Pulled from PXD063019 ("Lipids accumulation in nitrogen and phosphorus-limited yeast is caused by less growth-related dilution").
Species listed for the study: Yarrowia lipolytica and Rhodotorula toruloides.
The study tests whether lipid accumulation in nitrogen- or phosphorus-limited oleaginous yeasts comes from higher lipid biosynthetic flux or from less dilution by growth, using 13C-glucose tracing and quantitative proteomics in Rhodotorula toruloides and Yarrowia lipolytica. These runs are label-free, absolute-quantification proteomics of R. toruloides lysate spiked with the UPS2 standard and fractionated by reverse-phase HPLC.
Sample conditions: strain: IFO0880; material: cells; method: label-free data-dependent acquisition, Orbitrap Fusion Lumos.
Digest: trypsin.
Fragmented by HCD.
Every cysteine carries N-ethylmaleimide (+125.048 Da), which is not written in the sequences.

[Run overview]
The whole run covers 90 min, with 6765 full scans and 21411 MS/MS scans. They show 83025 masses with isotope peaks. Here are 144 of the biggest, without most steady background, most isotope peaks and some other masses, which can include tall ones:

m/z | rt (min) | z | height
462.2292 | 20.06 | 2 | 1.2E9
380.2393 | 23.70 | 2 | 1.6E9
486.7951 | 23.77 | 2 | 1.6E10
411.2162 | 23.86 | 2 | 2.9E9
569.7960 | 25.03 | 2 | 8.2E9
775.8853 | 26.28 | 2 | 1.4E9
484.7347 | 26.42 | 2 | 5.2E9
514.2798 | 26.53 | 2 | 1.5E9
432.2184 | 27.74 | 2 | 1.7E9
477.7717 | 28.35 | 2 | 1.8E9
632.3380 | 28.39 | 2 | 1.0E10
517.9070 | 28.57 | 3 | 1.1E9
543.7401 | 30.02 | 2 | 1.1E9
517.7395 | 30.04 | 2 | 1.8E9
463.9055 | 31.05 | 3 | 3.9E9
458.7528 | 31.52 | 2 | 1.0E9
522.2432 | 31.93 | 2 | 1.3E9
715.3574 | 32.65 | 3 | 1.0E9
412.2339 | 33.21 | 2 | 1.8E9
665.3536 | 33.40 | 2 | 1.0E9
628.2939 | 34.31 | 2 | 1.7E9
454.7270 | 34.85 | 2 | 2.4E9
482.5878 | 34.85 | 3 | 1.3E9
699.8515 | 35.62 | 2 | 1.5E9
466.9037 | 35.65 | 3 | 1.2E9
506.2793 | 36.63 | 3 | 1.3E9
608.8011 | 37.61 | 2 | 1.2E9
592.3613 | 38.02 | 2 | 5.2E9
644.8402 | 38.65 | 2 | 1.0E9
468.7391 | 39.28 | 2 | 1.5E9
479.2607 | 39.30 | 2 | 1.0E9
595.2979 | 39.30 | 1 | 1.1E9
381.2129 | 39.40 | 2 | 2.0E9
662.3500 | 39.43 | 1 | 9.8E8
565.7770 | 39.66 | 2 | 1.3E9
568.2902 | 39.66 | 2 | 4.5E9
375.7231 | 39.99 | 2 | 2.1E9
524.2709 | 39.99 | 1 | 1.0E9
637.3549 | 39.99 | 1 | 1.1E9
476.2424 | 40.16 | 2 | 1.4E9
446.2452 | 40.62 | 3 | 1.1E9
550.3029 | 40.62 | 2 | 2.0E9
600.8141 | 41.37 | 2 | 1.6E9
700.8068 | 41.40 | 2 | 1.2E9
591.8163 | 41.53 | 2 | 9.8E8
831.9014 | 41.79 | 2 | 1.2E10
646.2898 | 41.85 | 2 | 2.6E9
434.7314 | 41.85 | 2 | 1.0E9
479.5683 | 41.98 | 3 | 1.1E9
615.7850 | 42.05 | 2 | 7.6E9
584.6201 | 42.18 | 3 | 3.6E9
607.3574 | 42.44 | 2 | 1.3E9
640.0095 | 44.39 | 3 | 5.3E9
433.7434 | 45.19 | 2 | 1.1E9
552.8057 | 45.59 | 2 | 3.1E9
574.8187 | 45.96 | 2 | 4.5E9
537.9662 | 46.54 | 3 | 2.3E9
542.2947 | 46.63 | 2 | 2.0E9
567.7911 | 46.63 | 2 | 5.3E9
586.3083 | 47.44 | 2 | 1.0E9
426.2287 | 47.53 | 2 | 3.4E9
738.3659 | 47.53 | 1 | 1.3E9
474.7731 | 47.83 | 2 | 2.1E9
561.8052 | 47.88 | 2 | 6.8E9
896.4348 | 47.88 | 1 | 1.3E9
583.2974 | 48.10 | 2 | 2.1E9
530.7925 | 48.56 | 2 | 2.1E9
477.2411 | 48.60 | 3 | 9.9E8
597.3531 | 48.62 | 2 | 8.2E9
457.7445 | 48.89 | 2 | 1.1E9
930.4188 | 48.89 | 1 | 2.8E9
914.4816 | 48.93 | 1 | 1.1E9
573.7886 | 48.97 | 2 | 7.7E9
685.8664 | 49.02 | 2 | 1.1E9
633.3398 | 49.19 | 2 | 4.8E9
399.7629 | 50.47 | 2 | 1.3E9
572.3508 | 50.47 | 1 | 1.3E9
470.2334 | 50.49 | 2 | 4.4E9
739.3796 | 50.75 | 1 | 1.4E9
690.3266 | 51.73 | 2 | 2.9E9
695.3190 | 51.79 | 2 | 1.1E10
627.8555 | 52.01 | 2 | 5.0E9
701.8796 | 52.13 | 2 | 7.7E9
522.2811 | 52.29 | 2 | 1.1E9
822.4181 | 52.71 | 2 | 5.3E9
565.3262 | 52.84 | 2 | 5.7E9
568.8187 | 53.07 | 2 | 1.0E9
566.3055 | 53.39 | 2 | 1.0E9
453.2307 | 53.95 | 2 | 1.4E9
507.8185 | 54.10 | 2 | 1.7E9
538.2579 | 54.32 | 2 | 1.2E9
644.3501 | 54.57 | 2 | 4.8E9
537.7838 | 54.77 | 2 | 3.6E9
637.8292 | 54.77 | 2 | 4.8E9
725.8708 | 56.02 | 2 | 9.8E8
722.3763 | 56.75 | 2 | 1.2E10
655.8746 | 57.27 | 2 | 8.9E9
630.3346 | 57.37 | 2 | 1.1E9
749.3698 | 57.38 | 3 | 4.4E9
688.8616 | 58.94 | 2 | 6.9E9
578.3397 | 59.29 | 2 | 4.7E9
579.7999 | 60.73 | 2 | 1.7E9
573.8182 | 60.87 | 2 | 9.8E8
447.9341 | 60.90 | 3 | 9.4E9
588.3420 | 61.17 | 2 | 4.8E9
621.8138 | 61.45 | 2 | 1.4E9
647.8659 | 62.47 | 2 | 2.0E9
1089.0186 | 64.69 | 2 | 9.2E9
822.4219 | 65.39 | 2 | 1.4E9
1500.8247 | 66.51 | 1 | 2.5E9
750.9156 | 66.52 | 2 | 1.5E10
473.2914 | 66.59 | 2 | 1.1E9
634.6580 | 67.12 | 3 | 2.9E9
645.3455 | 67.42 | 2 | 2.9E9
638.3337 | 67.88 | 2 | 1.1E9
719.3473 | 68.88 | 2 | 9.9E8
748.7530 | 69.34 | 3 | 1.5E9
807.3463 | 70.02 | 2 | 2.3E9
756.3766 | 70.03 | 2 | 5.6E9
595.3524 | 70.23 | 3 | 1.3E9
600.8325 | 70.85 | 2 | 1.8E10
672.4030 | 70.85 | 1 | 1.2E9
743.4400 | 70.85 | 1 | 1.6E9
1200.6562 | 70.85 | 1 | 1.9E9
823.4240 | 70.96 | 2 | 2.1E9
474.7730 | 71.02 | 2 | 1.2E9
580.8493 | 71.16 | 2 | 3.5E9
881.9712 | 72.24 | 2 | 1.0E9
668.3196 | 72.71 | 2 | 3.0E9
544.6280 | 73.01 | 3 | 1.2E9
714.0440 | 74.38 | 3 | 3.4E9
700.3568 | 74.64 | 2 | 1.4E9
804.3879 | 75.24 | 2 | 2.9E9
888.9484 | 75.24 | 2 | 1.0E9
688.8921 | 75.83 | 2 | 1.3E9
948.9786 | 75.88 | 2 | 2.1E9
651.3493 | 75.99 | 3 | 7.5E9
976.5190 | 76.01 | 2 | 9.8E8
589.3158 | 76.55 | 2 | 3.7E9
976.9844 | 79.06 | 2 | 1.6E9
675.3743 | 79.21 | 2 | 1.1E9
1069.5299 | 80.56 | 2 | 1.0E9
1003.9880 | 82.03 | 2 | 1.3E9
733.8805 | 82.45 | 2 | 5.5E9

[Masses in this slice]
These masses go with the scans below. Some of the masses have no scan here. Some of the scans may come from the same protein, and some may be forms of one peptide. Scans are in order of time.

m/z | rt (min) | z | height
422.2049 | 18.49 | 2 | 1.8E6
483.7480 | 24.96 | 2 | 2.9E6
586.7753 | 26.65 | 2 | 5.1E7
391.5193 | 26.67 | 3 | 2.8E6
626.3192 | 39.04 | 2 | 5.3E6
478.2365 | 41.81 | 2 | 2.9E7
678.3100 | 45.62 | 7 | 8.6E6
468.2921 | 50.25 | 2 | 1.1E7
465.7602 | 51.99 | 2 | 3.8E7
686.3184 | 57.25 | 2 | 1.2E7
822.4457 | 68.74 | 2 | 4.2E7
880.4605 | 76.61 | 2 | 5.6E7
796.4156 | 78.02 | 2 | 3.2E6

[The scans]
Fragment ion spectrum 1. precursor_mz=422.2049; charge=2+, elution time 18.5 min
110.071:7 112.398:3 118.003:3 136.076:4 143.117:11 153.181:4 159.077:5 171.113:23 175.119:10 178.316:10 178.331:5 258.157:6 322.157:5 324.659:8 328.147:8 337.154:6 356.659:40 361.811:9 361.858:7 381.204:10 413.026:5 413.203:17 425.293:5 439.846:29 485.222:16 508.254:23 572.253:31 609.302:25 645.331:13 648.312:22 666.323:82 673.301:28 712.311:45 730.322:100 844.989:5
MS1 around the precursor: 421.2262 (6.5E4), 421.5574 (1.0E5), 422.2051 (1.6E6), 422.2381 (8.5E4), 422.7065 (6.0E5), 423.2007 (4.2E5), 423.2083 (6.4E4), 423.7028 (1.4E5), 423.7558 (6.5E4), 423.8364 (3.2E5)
First choice: IGTSYM(ox)R
Conf.: 99%
From: BY PROTMAP: gi|472583649|gb|EMS21273.1| stress-induced-phosphoprotein 1 [Rhodosporidium toruloides NP11] gi|647403308|emb|CDR49450.1| RHTO0S26e02036g1_1 [Rhodosporidium toruloides] (FGENESH: predicted gene_4.209, A0A0K3CDB1)
Assigned peaks: 175.119 (y1), 322.157 (y2), 485.222 (y3), 572.253 (y4), 673.301 (y5), 337.154 (y5^2+), 730.322 (y6), 171.113 (b2), 258.157 (y2-64), 508.254 (y4-64), 609.302 (y5-64), 328.147 (y5-18^2+), 666.323 (y6-64), 712.311 (y6-18), 356.659 (y6-18^2+), 143.117 (a2), 413.203 (precursor-18^2+), 159.077 (GT internal), 136.076 (immonium Y)

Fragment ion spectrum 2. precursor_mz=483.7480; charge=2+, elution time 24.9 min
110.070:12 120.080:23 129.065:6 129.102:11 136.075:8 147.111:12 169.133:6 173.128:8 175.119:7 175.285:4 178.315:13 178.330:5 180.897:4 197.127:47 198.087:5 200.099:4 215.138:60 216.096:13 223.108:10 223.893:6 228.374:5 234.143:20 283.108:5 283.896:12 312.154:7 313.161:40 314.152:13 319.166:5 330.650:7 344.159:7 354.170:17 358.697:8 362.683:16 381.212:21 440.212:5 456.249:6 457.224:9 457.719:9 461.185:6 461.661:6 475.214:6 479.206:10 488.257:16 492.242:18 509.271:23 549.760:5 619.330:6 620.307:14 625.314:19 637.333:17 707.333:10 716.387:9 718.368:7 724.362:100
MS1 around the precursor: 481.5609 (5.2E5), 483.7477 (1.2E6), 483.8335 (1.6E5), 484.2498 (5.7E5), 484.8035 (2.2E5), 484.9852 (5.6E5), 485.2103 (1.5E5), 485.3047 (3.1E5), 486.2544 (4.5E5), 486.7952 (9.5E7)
First choice: EISQQFSK
Conf.: 99%
From: BY PROTMAP: gi|472583649|gb|EMS21273.1| stress-induced-phosphoprotein 1 [Rhodosporidium toruloides NP11] gi|647403308|emb|CDR49450.1| RHTO0S26e02036g1_1 [Rhodosporidium toruloides] (FGENESH: predicted gene_4.209, A0A0K3CDB1)
Assigned peaks: 147.111 (y1), 234.143 (y2), 381.212 (y3), 509.271 (y4), 637.333 (y5), 319.166 (y5^2+), 724.362 (y6), 362.683 (y6^2+), 129.102 (y1-18), 492.242 (y4-17), 619.330 (y5-18), 620.307 (y5-17), 707.333 (y6-17), 354.170 (y6-17^2+), 312.154 (b3-18), 440.212 (b4-18), 215.138 (a2), 198.087 (SQ-18 internal), 216.096 (SQ internal), 120.080 (immonium F)

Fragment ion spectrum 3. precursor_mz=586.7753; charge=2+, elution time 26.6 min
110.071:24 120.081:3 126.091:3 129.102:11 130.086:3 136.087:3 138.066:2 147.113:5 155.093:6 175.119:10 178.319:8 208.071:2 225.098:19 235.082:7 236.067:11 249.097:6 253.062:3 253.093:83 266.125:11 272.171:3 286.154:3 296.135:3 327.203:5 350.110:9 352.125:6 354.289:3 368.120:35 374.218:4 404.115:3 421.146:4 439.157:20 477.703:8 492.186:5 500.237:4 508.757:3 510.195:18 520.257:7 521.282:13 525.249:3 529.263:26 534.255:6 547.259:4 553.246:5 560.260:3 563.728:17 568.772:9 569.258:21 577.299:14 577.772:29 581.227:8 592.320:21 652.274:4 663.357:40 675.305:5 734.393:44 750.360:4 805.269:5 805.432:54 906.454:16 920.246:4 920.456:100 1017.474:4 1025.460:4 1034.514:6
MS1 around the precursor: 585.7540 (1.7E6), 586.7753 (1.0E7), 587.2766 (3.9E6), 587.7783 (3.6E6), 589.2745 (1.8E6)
First choice: DHDAAAAFAQR
Conf.: 99%
From: HECT-type E3 ubiquitin transferase (FGENESH: predicted gene_6.181, A0A0K3CEP6)
Assigned peaks: 175.119 (y1), 374.218 (y3), 521.282 (y4), 592.320 (y5), 663.357 (y6), 734.393 (y7), 805.432 (y8), 920.456 (y9), 529.263 (y10^2+), 253.093 (b2), 368.120 (b3), 439.157 (b4), 510.195 (b5), 581.227 (b6), 652.274 (b7), 286.154 (y2-17), 520.257 (y10-18^2+), 235.082 (b2-18), 350.110 (b3-18), 421.146 (b4-18), 492.186 (b5-18), 225.098 (a2), 577.772 (precursor-18^2+), 110.071 (immonium H), 120.081 (immonium F)

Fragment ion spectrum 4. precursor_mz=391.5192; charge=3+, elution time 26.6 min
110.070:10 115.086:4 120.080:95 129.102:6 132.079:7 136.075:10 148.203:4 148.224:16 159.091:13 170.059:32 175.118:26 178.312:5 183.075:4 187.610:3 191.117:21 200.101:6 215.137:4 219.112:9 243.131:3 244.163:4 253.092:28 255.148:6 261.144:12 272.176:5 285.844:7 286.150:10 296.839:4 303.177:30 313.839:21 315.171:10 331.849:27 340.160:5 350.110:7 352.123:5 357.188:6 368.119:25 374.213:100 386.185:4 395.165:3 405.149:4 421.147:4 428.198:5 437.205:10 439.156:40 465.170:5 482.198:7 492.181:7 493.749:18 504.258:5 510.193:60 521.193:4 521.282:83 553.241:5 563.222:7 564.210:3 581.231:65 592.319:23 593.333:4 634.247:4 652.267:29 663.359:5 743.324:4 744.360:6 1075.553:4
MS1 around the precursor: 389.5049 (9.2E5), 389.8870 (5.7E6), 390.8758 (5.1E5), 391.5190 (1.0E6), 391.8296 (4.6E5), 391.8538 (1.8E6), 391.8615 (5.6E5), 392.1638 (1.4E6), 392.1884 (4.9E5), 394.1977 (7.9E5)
The same neutral mass as scan 3, at another charge and at about the same time. Shared peaks include scan 3's b5, b6, b7, y1, y3, y4, y5 and y6.
First choice: DHDAAAAFAQR
Conf.: 99%
From: HECT-type E3 ubiquitin transferase (FGENESH: predicted gene_6.181, A0A0K3CEP6)
Assigned peaks: 175.118 (y1), 303.177 (y2), 374.213 (y3), 187.610 (y3^2+), 521.282 (y4), 261.144 (y4^2+), 592.319 (y5), 663.359 (y6), 253.092 (b2), 368.119 (b3), 439.156 (b4), 510.193 (b5), 581.231 (b6), 652.267 (b7), 286.150 (y2-17), 357.188 (y3-17), 504.258 (y4-17), 350.110 (b3-18), 421.147 (b4-18), 492.181 (b5-18), 563.222 (b6-18), 482.198 (a5), 191.117 (AF-28 internal), 200.101 (AQ internal), 219.112 (AF internal), 395.165 (HDAA internal), 110.070 (immonium H), 120.080 (immonium F)

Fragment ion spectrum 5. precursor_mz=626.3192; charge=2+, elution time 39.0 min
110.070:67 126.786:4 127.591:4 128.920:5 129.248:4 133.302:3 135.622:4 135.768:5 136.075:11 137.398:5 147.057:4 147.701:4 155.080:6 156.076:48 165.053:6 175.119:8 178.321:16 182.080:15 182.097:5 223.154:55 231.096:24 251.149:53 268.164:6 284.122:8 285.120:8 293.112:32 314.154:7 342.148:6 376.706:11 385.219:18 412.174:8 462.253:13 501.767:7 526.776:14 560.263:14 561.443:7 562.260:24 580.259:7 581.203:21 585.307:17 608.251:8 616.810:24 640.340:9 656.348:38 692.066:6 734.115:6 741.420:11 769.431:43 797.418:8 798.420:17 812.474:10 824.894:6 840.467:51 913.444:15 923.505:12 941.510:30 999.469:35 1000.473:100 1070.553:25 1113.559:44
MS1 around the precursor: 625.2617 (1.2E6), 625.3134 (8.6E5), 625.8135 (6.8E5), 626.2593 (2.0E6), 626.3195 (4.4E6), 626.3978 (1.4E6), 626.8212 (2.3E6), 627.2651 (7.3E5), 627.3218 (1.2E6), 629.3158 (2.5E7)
First choice: TRNNVALATEY
Conf.: 99%
From: HECT-type E3 ubiquitin transferase (FGENESH: predicted gene_6.181, A0A0K3CEP6)
Assigned peaks: 182.080 (y1), 412.174 (y3), 585.307 (b5), 656.348 (b6), 769.431 (b7), 385.219 (b7^2+), 840.467 (b8), 941.510 (b9), 1070.553 (b10), 293.112 (y2-18), 376.706 (b7-17^2+), 923.505 (b9-18), 462.253 (b9-18^2+), 526.776 (b10-18^2+), 812.474 (a8), 136.075 (immonium Y)

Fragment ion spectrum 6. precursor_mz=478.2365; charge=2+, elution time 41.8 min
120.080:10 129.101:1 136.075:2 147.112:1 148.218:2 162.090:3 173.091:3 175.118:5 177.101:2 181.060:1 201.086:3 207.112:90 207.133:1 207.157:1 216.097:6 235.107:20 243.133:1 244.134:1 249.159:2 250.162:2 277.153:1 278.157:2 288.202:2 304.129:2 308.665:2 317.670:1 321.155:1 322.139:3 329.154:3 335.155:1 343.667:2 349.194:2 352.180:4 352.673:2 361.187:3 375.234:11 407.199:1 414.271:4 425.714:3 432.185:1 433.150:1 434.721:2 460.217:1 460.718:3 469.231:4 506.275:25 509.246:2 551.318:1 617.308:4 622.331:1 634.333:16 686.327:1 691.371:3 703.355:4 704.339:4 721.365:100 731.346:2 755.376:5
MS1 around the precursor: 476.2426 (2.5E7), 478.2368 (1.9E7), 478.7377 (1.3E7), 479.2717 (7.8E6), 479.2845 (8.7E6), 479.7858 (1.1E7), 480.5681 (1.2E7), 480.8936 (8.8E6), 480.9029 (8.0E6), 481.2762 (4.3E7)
First choice: SFSQMSLR
Conf.: 99%
From: HECT-type E3 ubiquitin transferase (FGENESH: predicted gene_6.181, A0A0K3CEP6)
Assigned peaks: 175.118 (y1), 288.202 (y2), 375.234 (y3), 506.275 (y4), 634.333 (y5), 317.670 (y5^2+), 721.365 (y6), 361.187 (y6^2+), 434.721 (y7^2+), 235.107 (b2), 322.139 (b3), 617.308 (y5-17), 308.665 (y5-18^2+), 703.355 (y6-18), 704.339 (y6-17), 352.180 (y6-18^2+), 352.673 (y6-17^2+), 425.714 (y7-18^2+), 304.129 (b3-18), 432.185 (b4-18), 207.112 (a2), 469.231 (precursor-18^2+), 216.097 (SQ internal), 120.080 (immonium F)

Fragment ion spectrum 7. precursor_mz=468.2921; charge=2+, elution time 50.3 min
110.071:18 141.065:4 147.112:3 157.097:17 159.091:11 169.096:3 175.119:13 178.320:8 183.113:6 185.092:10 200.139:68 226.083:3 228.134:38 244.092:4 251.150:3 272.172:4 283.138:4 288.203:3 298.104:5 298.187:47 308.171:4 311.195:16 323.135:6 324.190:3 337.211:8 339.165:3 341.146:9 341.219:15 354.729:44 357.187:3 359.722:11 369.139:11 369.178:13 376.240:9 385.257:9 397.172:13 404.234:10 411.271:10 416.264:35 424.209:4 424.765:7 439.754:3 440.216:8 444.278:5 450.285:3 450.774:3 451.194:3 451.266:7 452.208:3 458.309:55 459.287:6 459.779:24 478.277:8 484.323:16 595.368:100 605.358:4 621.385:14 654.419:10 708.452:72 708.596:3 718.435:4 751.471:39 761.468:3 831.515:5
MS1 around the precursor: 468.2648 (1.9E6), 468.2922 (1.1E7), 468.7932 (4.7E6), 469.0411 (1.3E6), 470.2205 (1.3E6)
First choice: NLLHGLIR
Conf.: 99%
From: Nucleolar protein 14 (AAT19DRAFT_13905, A0A2T0AA50)
Assigned peaks: 175.119 (y1), 288.203 (y2), 458.309 (y4), 595.368 (y5), 298.187 (y5^2+), 708.452 (y6), 354.729 (y6^2+), 411.271 (y7^2+), 228.134 (b2), 341.219 (b3), 478.277 (b4), 761.468 (b7), 324.190 (b3-17), 200.139 (a2), 450.285 (a4), 459.287 (precursor-18^2+), 459.779 (precursor-17^2+), 251.150 (LH internal), 308.171 (LHG internal), 110.071 (immonium H)

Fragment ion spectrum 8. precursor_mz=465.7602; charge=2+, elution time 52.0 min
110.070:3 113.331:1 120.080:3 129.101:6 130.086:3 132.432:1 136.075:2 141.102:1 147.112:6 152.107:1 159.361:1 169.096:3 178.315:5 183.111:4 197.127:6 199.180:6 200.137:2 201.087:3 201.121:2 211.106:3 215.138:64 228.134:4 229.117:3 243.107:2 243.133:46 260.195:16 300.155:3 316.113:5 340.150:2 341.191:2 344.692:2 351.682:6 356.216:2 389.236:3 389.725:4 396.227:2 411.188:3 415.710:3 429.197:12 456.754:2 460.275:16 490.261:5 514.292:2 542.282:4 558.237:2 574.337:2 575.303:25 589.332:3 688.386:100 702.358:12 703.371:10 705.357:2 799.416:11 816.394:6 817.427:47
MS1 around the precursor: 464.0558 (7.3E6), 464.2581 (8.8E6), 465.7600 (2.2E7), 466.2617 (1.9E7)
First choice: LELDAELK
Conf.: 99%
From: Nucleolar protein 14 (AAT19DRAFT_13905, A0A2T0AA50)
Assigned peaks: 147.112 (y1), 260.195 (y2), 389.236 (y3), 460.275 (y4), 575.303 (y5), 688.386 (y6), 344.692 (y6^2+), 817.427 (y7), 243.133 (b2), 356.216 (b3), 542.282 (b5), 129.101 (y1-18), 130.086 (y1-17), 799.416 (y7-18), 215.138 (a2), 456.754 (precursor-18^2+), 201.087 (AE internal), 201.121 (LD-28 internal), 229.117 (LD internal), 300.155 (LDA internal), 316.113 (DAE internal), 429.197 (ELDA internal)

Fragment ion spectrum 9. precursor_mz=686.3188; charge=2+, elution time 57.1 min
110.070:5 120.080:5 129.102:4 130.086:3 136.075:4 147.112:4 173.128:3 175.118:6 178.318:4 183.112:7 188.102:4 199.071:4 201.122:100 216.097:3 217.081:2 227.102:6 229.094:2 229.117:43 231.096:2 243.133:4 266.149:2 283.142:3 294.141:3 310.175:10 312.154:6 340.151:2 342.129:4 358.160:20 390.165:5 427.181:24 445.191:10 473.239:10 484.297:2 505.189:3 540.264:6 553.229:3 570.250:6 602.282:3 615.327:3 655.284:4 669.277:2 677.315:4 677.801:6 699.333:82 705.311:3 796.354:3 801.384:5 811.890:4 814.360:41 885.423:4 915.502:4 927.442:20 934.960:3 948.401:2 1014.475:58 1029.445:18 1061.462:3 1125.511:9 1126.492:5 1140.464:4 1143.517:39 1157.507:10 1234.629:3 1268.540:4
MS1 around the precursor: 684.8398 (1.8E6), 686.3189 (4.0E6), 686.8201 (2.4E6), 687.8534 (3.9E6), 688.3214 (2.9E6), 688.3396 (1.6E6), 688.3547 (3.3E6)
First choice: DLESIDPEYYK
Conf.: 99%
From: HECT-type E3 ubiquitin transferase (FGENESH: predicted gene_6.181, A0A0K3CEP6)
Assigned peaks: 147.112 (y1), 310.175 (y2), 473.239 (y3), 602.282 (y4), 699.333 (y5), 814.360 (y6), 927.442 (y7), 1014.475 (y8), 1143.517 (y9), 229.117 (b2), 358.160 (b3), 445.191 (b4), 129.102 (y1-18), 130.086 (y1-17), 796.354 (y6-18), 1125.511 (y9-18), 1126.492 (y9-17), 340.151 (b3-18), 427.181 (b4-18), 540.264 (b5-18), 201.122 (a2), 677.315 (precursor-18^2+), 677.801 (precursor-17^2+), 199.071 (ES-18 internal), 217.081 (ES internal), 227.102 (PE internal), 243.133 (LE internal), 342.129 (DPE internal), 390.165 (PEY internal), 505.189 (DPEY internal), 553.229 (PEYY internal), 136.075 (immonium Y)

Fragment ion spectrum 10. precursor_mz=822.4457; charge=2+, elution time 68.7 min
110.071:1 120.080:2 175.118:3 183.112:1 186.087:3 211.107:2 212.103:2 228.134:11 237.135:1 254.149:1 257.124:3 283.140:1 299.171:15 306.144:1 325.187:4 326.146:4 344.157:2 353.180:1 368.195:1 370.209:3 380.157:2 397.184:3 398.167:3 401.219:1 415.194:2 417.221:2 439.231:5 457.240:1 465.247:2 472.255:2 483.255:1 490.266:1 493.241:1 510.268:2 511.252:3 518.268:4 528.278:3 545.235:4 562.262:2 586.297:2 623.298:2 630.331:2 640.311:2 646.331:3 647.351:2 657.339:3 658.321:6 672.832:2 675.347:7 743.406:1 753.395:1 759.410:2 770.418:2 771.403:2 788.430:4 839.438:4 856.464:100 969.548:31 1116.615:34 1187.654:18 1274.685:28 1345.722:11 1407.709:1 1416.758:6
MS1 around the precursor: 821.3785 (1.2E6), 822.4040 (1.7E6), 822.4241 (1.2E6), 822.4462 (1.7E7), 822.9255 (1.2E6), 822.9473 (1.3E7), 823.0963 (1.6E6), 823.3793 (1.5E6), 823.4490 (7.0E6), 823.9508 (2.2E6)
First choice: INAASAFLPLQTNQR
Conf.: 99%
From: HECT-type E3 ubiquitin transferase (FGENESH: predicted gene_6.181, A0A0K3CEP6)
Assigned peaks: 175.118 (y1), 417.221 (y3), 518.268 (y4), 646.331 (y5), 759.410 (y6), 856.464 (y7), 969.548 (y8), 1116.615 (y9), 1187.654 (y10), 1274.685 (y11), 1345.722 (y12), 1416.758 (y13), 228.134 (b2), 299.171 (b3), 370.209 (b4), 457.240 (b5), 528.278 (b6), 675.347 (b7), 788.430 (b8), 839.438 (y7-17), 211.107 (b2-17), 353.180 (b4-17), 439.231 (b5-18), 510.268 (b6-18), 511.252 (b6-17), 657.339 (b7-18), 658.321 (b7-17), 770.418 (b8-18), 771.403 (b8-17), 647.351 (a7), 186.087 (NA internal), 257.124 (NAA internal), 306.144 (SAF internal), 326.146 (QTN-18 internal), 344.157 (QTN internal), 120.080 (immonium F)

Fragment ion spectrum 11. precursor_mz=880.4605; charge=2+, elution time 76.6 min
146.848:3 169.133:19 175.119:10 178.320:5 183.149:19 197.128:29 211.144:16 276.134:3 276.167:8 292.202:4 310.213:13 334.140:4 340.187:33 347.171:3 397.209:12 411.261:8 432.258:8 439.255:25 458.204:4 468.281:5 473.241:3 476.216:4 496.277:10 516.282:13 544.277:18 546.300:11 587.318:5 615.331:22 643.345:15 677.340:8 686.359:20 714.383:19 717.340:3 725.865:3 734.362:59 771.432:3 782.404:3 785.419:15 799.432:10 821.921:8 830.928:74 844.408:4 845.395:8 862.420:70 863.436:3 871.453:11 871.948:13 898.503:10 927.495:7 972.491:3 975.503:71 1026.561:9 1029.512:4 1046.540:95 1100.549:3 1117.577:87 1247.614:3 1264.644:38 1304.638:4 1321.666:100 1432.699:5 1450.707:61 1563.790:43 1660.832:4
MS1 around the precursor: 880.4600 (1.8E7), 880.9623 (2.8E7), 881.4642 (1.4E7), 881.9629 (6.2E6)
First choice: VPLEGFAALQGMNGVTR
Conf.: 99%
From: HECT-type E3 ubiquitin transferase (FGENESH: predicted gene_6.181, A0A0K3CEP6)
Assigned peaks: 175.119 (y1), 276.167 (y2), 432.258 (y4), 546.300 (y5), 677.340 (y6), 734.362 (y7), 862.420 (y8), 975.503 (y9), 1046.540 (y10), 1117.577 (y11), 1264.644 (y12), 1321.666 (y13), 1450.707 (y14), 725.865 (y14^2+), 1563.790 (y15), 782.404 (y15^2+), 830.928 (y16^2+), 197.128 (b2), 310.213 (b3), 439.255 (b4), 496.277 (b5), 643.345 (b6), 714.383 (b7), 785.419 (b8), 898.503 (b9), 1026.561 (b10), 717.340 (y7-17), 844.408 (y8-18), 845.395 (y8-17), 1029.512 (y10-17), 1100.549 (y11-17), 1247.614 (y12-17), 1304.638 (y13-17), 1432.699 (y14-18), 821.921 (y16-18^2+), 292.202 (b3-18), 169.133 (a2), 411.261 (a4), 468.281 (a5), 871.453 (precursor-18^2+), 871.948 (precursor-17^2+), 183.149 (PL-28 internal), 211.144 (PL internal), 276.134 (GFA internal), 334.140 (EGF internal), 340.187 (PLE internal), 347.171 (GFAA internal), 397.209 (PLEG internal), 544.277 (PLEGF internal)

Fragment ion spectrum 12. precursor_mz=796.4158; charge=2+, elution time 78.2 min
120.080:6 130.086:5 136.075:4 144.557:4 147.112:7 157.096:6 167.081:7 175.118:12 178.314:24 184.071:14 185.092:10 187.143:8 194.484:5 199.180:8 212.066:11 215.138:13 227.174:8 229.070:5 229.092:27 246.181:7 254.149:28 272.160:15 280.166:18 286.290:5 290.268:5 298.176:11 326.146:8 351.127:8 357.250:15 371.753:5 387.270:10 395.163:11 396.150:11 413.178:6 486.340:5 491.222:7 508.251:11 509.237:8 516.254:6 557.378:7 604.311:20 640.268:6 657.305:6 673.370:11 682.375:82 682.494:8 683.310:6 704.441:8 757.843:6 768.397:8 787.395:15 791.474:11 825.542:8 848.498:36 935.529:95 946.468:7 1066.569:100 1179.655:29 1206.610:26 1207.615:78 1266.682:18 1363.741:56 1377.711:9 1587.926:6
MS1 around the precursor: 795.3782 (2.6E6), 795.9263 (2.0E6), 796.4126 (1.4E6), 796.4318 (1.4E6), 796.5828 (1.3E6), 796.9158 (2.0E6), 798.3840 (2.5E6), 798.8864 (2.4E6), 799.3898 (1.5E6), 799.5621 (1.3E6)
First choice: NNPSLMSGSFAVLVR
Conf.: 99%
From: HECT-type E3 ubiquitin transferase (FGENESH: predicted gene_6.181, A0A0K3CEP6)
Assigned peaks: 175.118 (y1), 387.270 (y3), 486.340 (y4), 557.378 (y5), 704.441 (y6), 791.474 (y7), 848.498 (y8), 935.529 (y9), 1066.569 (y10), 1179.655 (y11), 1266.682 (y12), 1363.741 (y13), 682.375 (y13^2+), 229.092 (b2), 326.146 (b3), 413.178 (b4), 657.305 (b6), 673.370 (y13-18^2+), 212.066 (b2-17), 395.163 (b4-18), 396.150 (b4-17), 508.251 (b5-18), 509.237 (b5-17), 640.268 (b6-17), 157.096 (PS-28 internal), 167.081 (PS-18 internal), 185.092 (PS internal), 280.166 (PSL-18 internal), 298.176 (PSL internal), 120.080 (immonium F)

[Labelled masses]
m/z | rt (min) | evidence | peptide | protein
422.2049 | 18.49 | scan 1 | IGTSYM(ox)R | BY PROTMAP: gi|472583649|gb|EMS21273.1| stress-induced-phosphoprotein 1 [Rhodosporidium toruloides NP11] gi|647403308|emb|CDR49450.1| RHTO0S26e02036g1_1 [Rhodosporidium toruloides] (A0A0K3CDB1)
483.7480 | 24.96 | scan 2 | EISQQFSK | BY PROTMAP: gi|472583649|gb|EMS21273.1| stress-induced-phosphoprotein 1 [Rhodosporidium toruloides NP11] gi|647403308|emb|CDR49450.1| RHTO0S26e02036g1_1 [Rhodosporidium toruloides] (A0A0K3CDB1)
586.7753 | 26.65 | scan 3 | DHDAAAAFAQR | HECT-type E3 ubiquitin transferase (A0A0K3CEP6)
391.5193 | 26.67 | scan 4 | DHDAAAAFAQR | HECT-type E3 ubiquitin transferase (A0A0K3CEP6)
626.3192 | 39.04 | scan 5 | TRNNVALATEY | HECT-type E3 ubiquitin transferase (A0A0K3CEP6)
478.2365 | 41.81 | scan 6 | SFSQMSLR | HECT-type E3 ubiquitin transferase (A0A0K3CEP6)
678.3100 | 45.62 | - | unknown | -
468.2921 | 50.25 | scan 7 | NLLHGLIR | Nucleolar protein 14 (A0A2T0AA50)
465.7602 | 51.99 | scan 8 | LELDAELK | Nucleolar protein 14 (A0A2T0AA50)
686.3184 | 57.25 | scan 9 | DLESIDPEYYK | HECT-type E3 ubiquitin transferase (A0A0K3CEP6)
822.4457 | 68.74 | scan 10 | INAASAFLPLQTNQR | HECT-type E3 ubiquitin transferase (A0A0K3CEP6)
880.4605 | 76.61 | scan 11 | VPLEGFAALQGMNGVTR | HECT-type E3 ubiquitin transferase (A0A0K3CEP6)
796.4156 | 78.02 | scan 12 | NNPSLMSGSFAVLVR | HECT-type E3 ubiquitin transferase (A0A0K3CEP6)

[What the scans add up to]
- Scans 1 and 2: 2 peptides of BY PROTMAP: gi|472583649|gb|EMS21273.1| stress-induced-phosphoprotein 1 [Rhodosporidium toruloides NP11] gi|647403308|emb|CDR49450.1| RHTO0S26e02036g1_1 [Rhodosporidium toruloides] (FGENESH: predicted gene_4.209, A0A0K3CDB1). These scans cover residues 90-96 and 250-257 of its 335 residues.
- Scans 3, 4, 5, 6, 9, 10, 11 and 12: 7 peptides of HECT-type E3 ubiquitin transferase (FGENESH: predicted gene_6.181, A0A0K3CEP6). These scans cover residues 1372-1382, 1690-1700, 2554-2568, 3015-3022, 3416-3430, 3591-3601 and 3751-3767 of its 3819 residues.
- Scans 7 and 8: 2 peptides of Nucleolar protein 14 (AAT19DRAFT_13905, A0A2T0AA50). These scans cover residues 245-252 and 688-695 of its 1067 residues.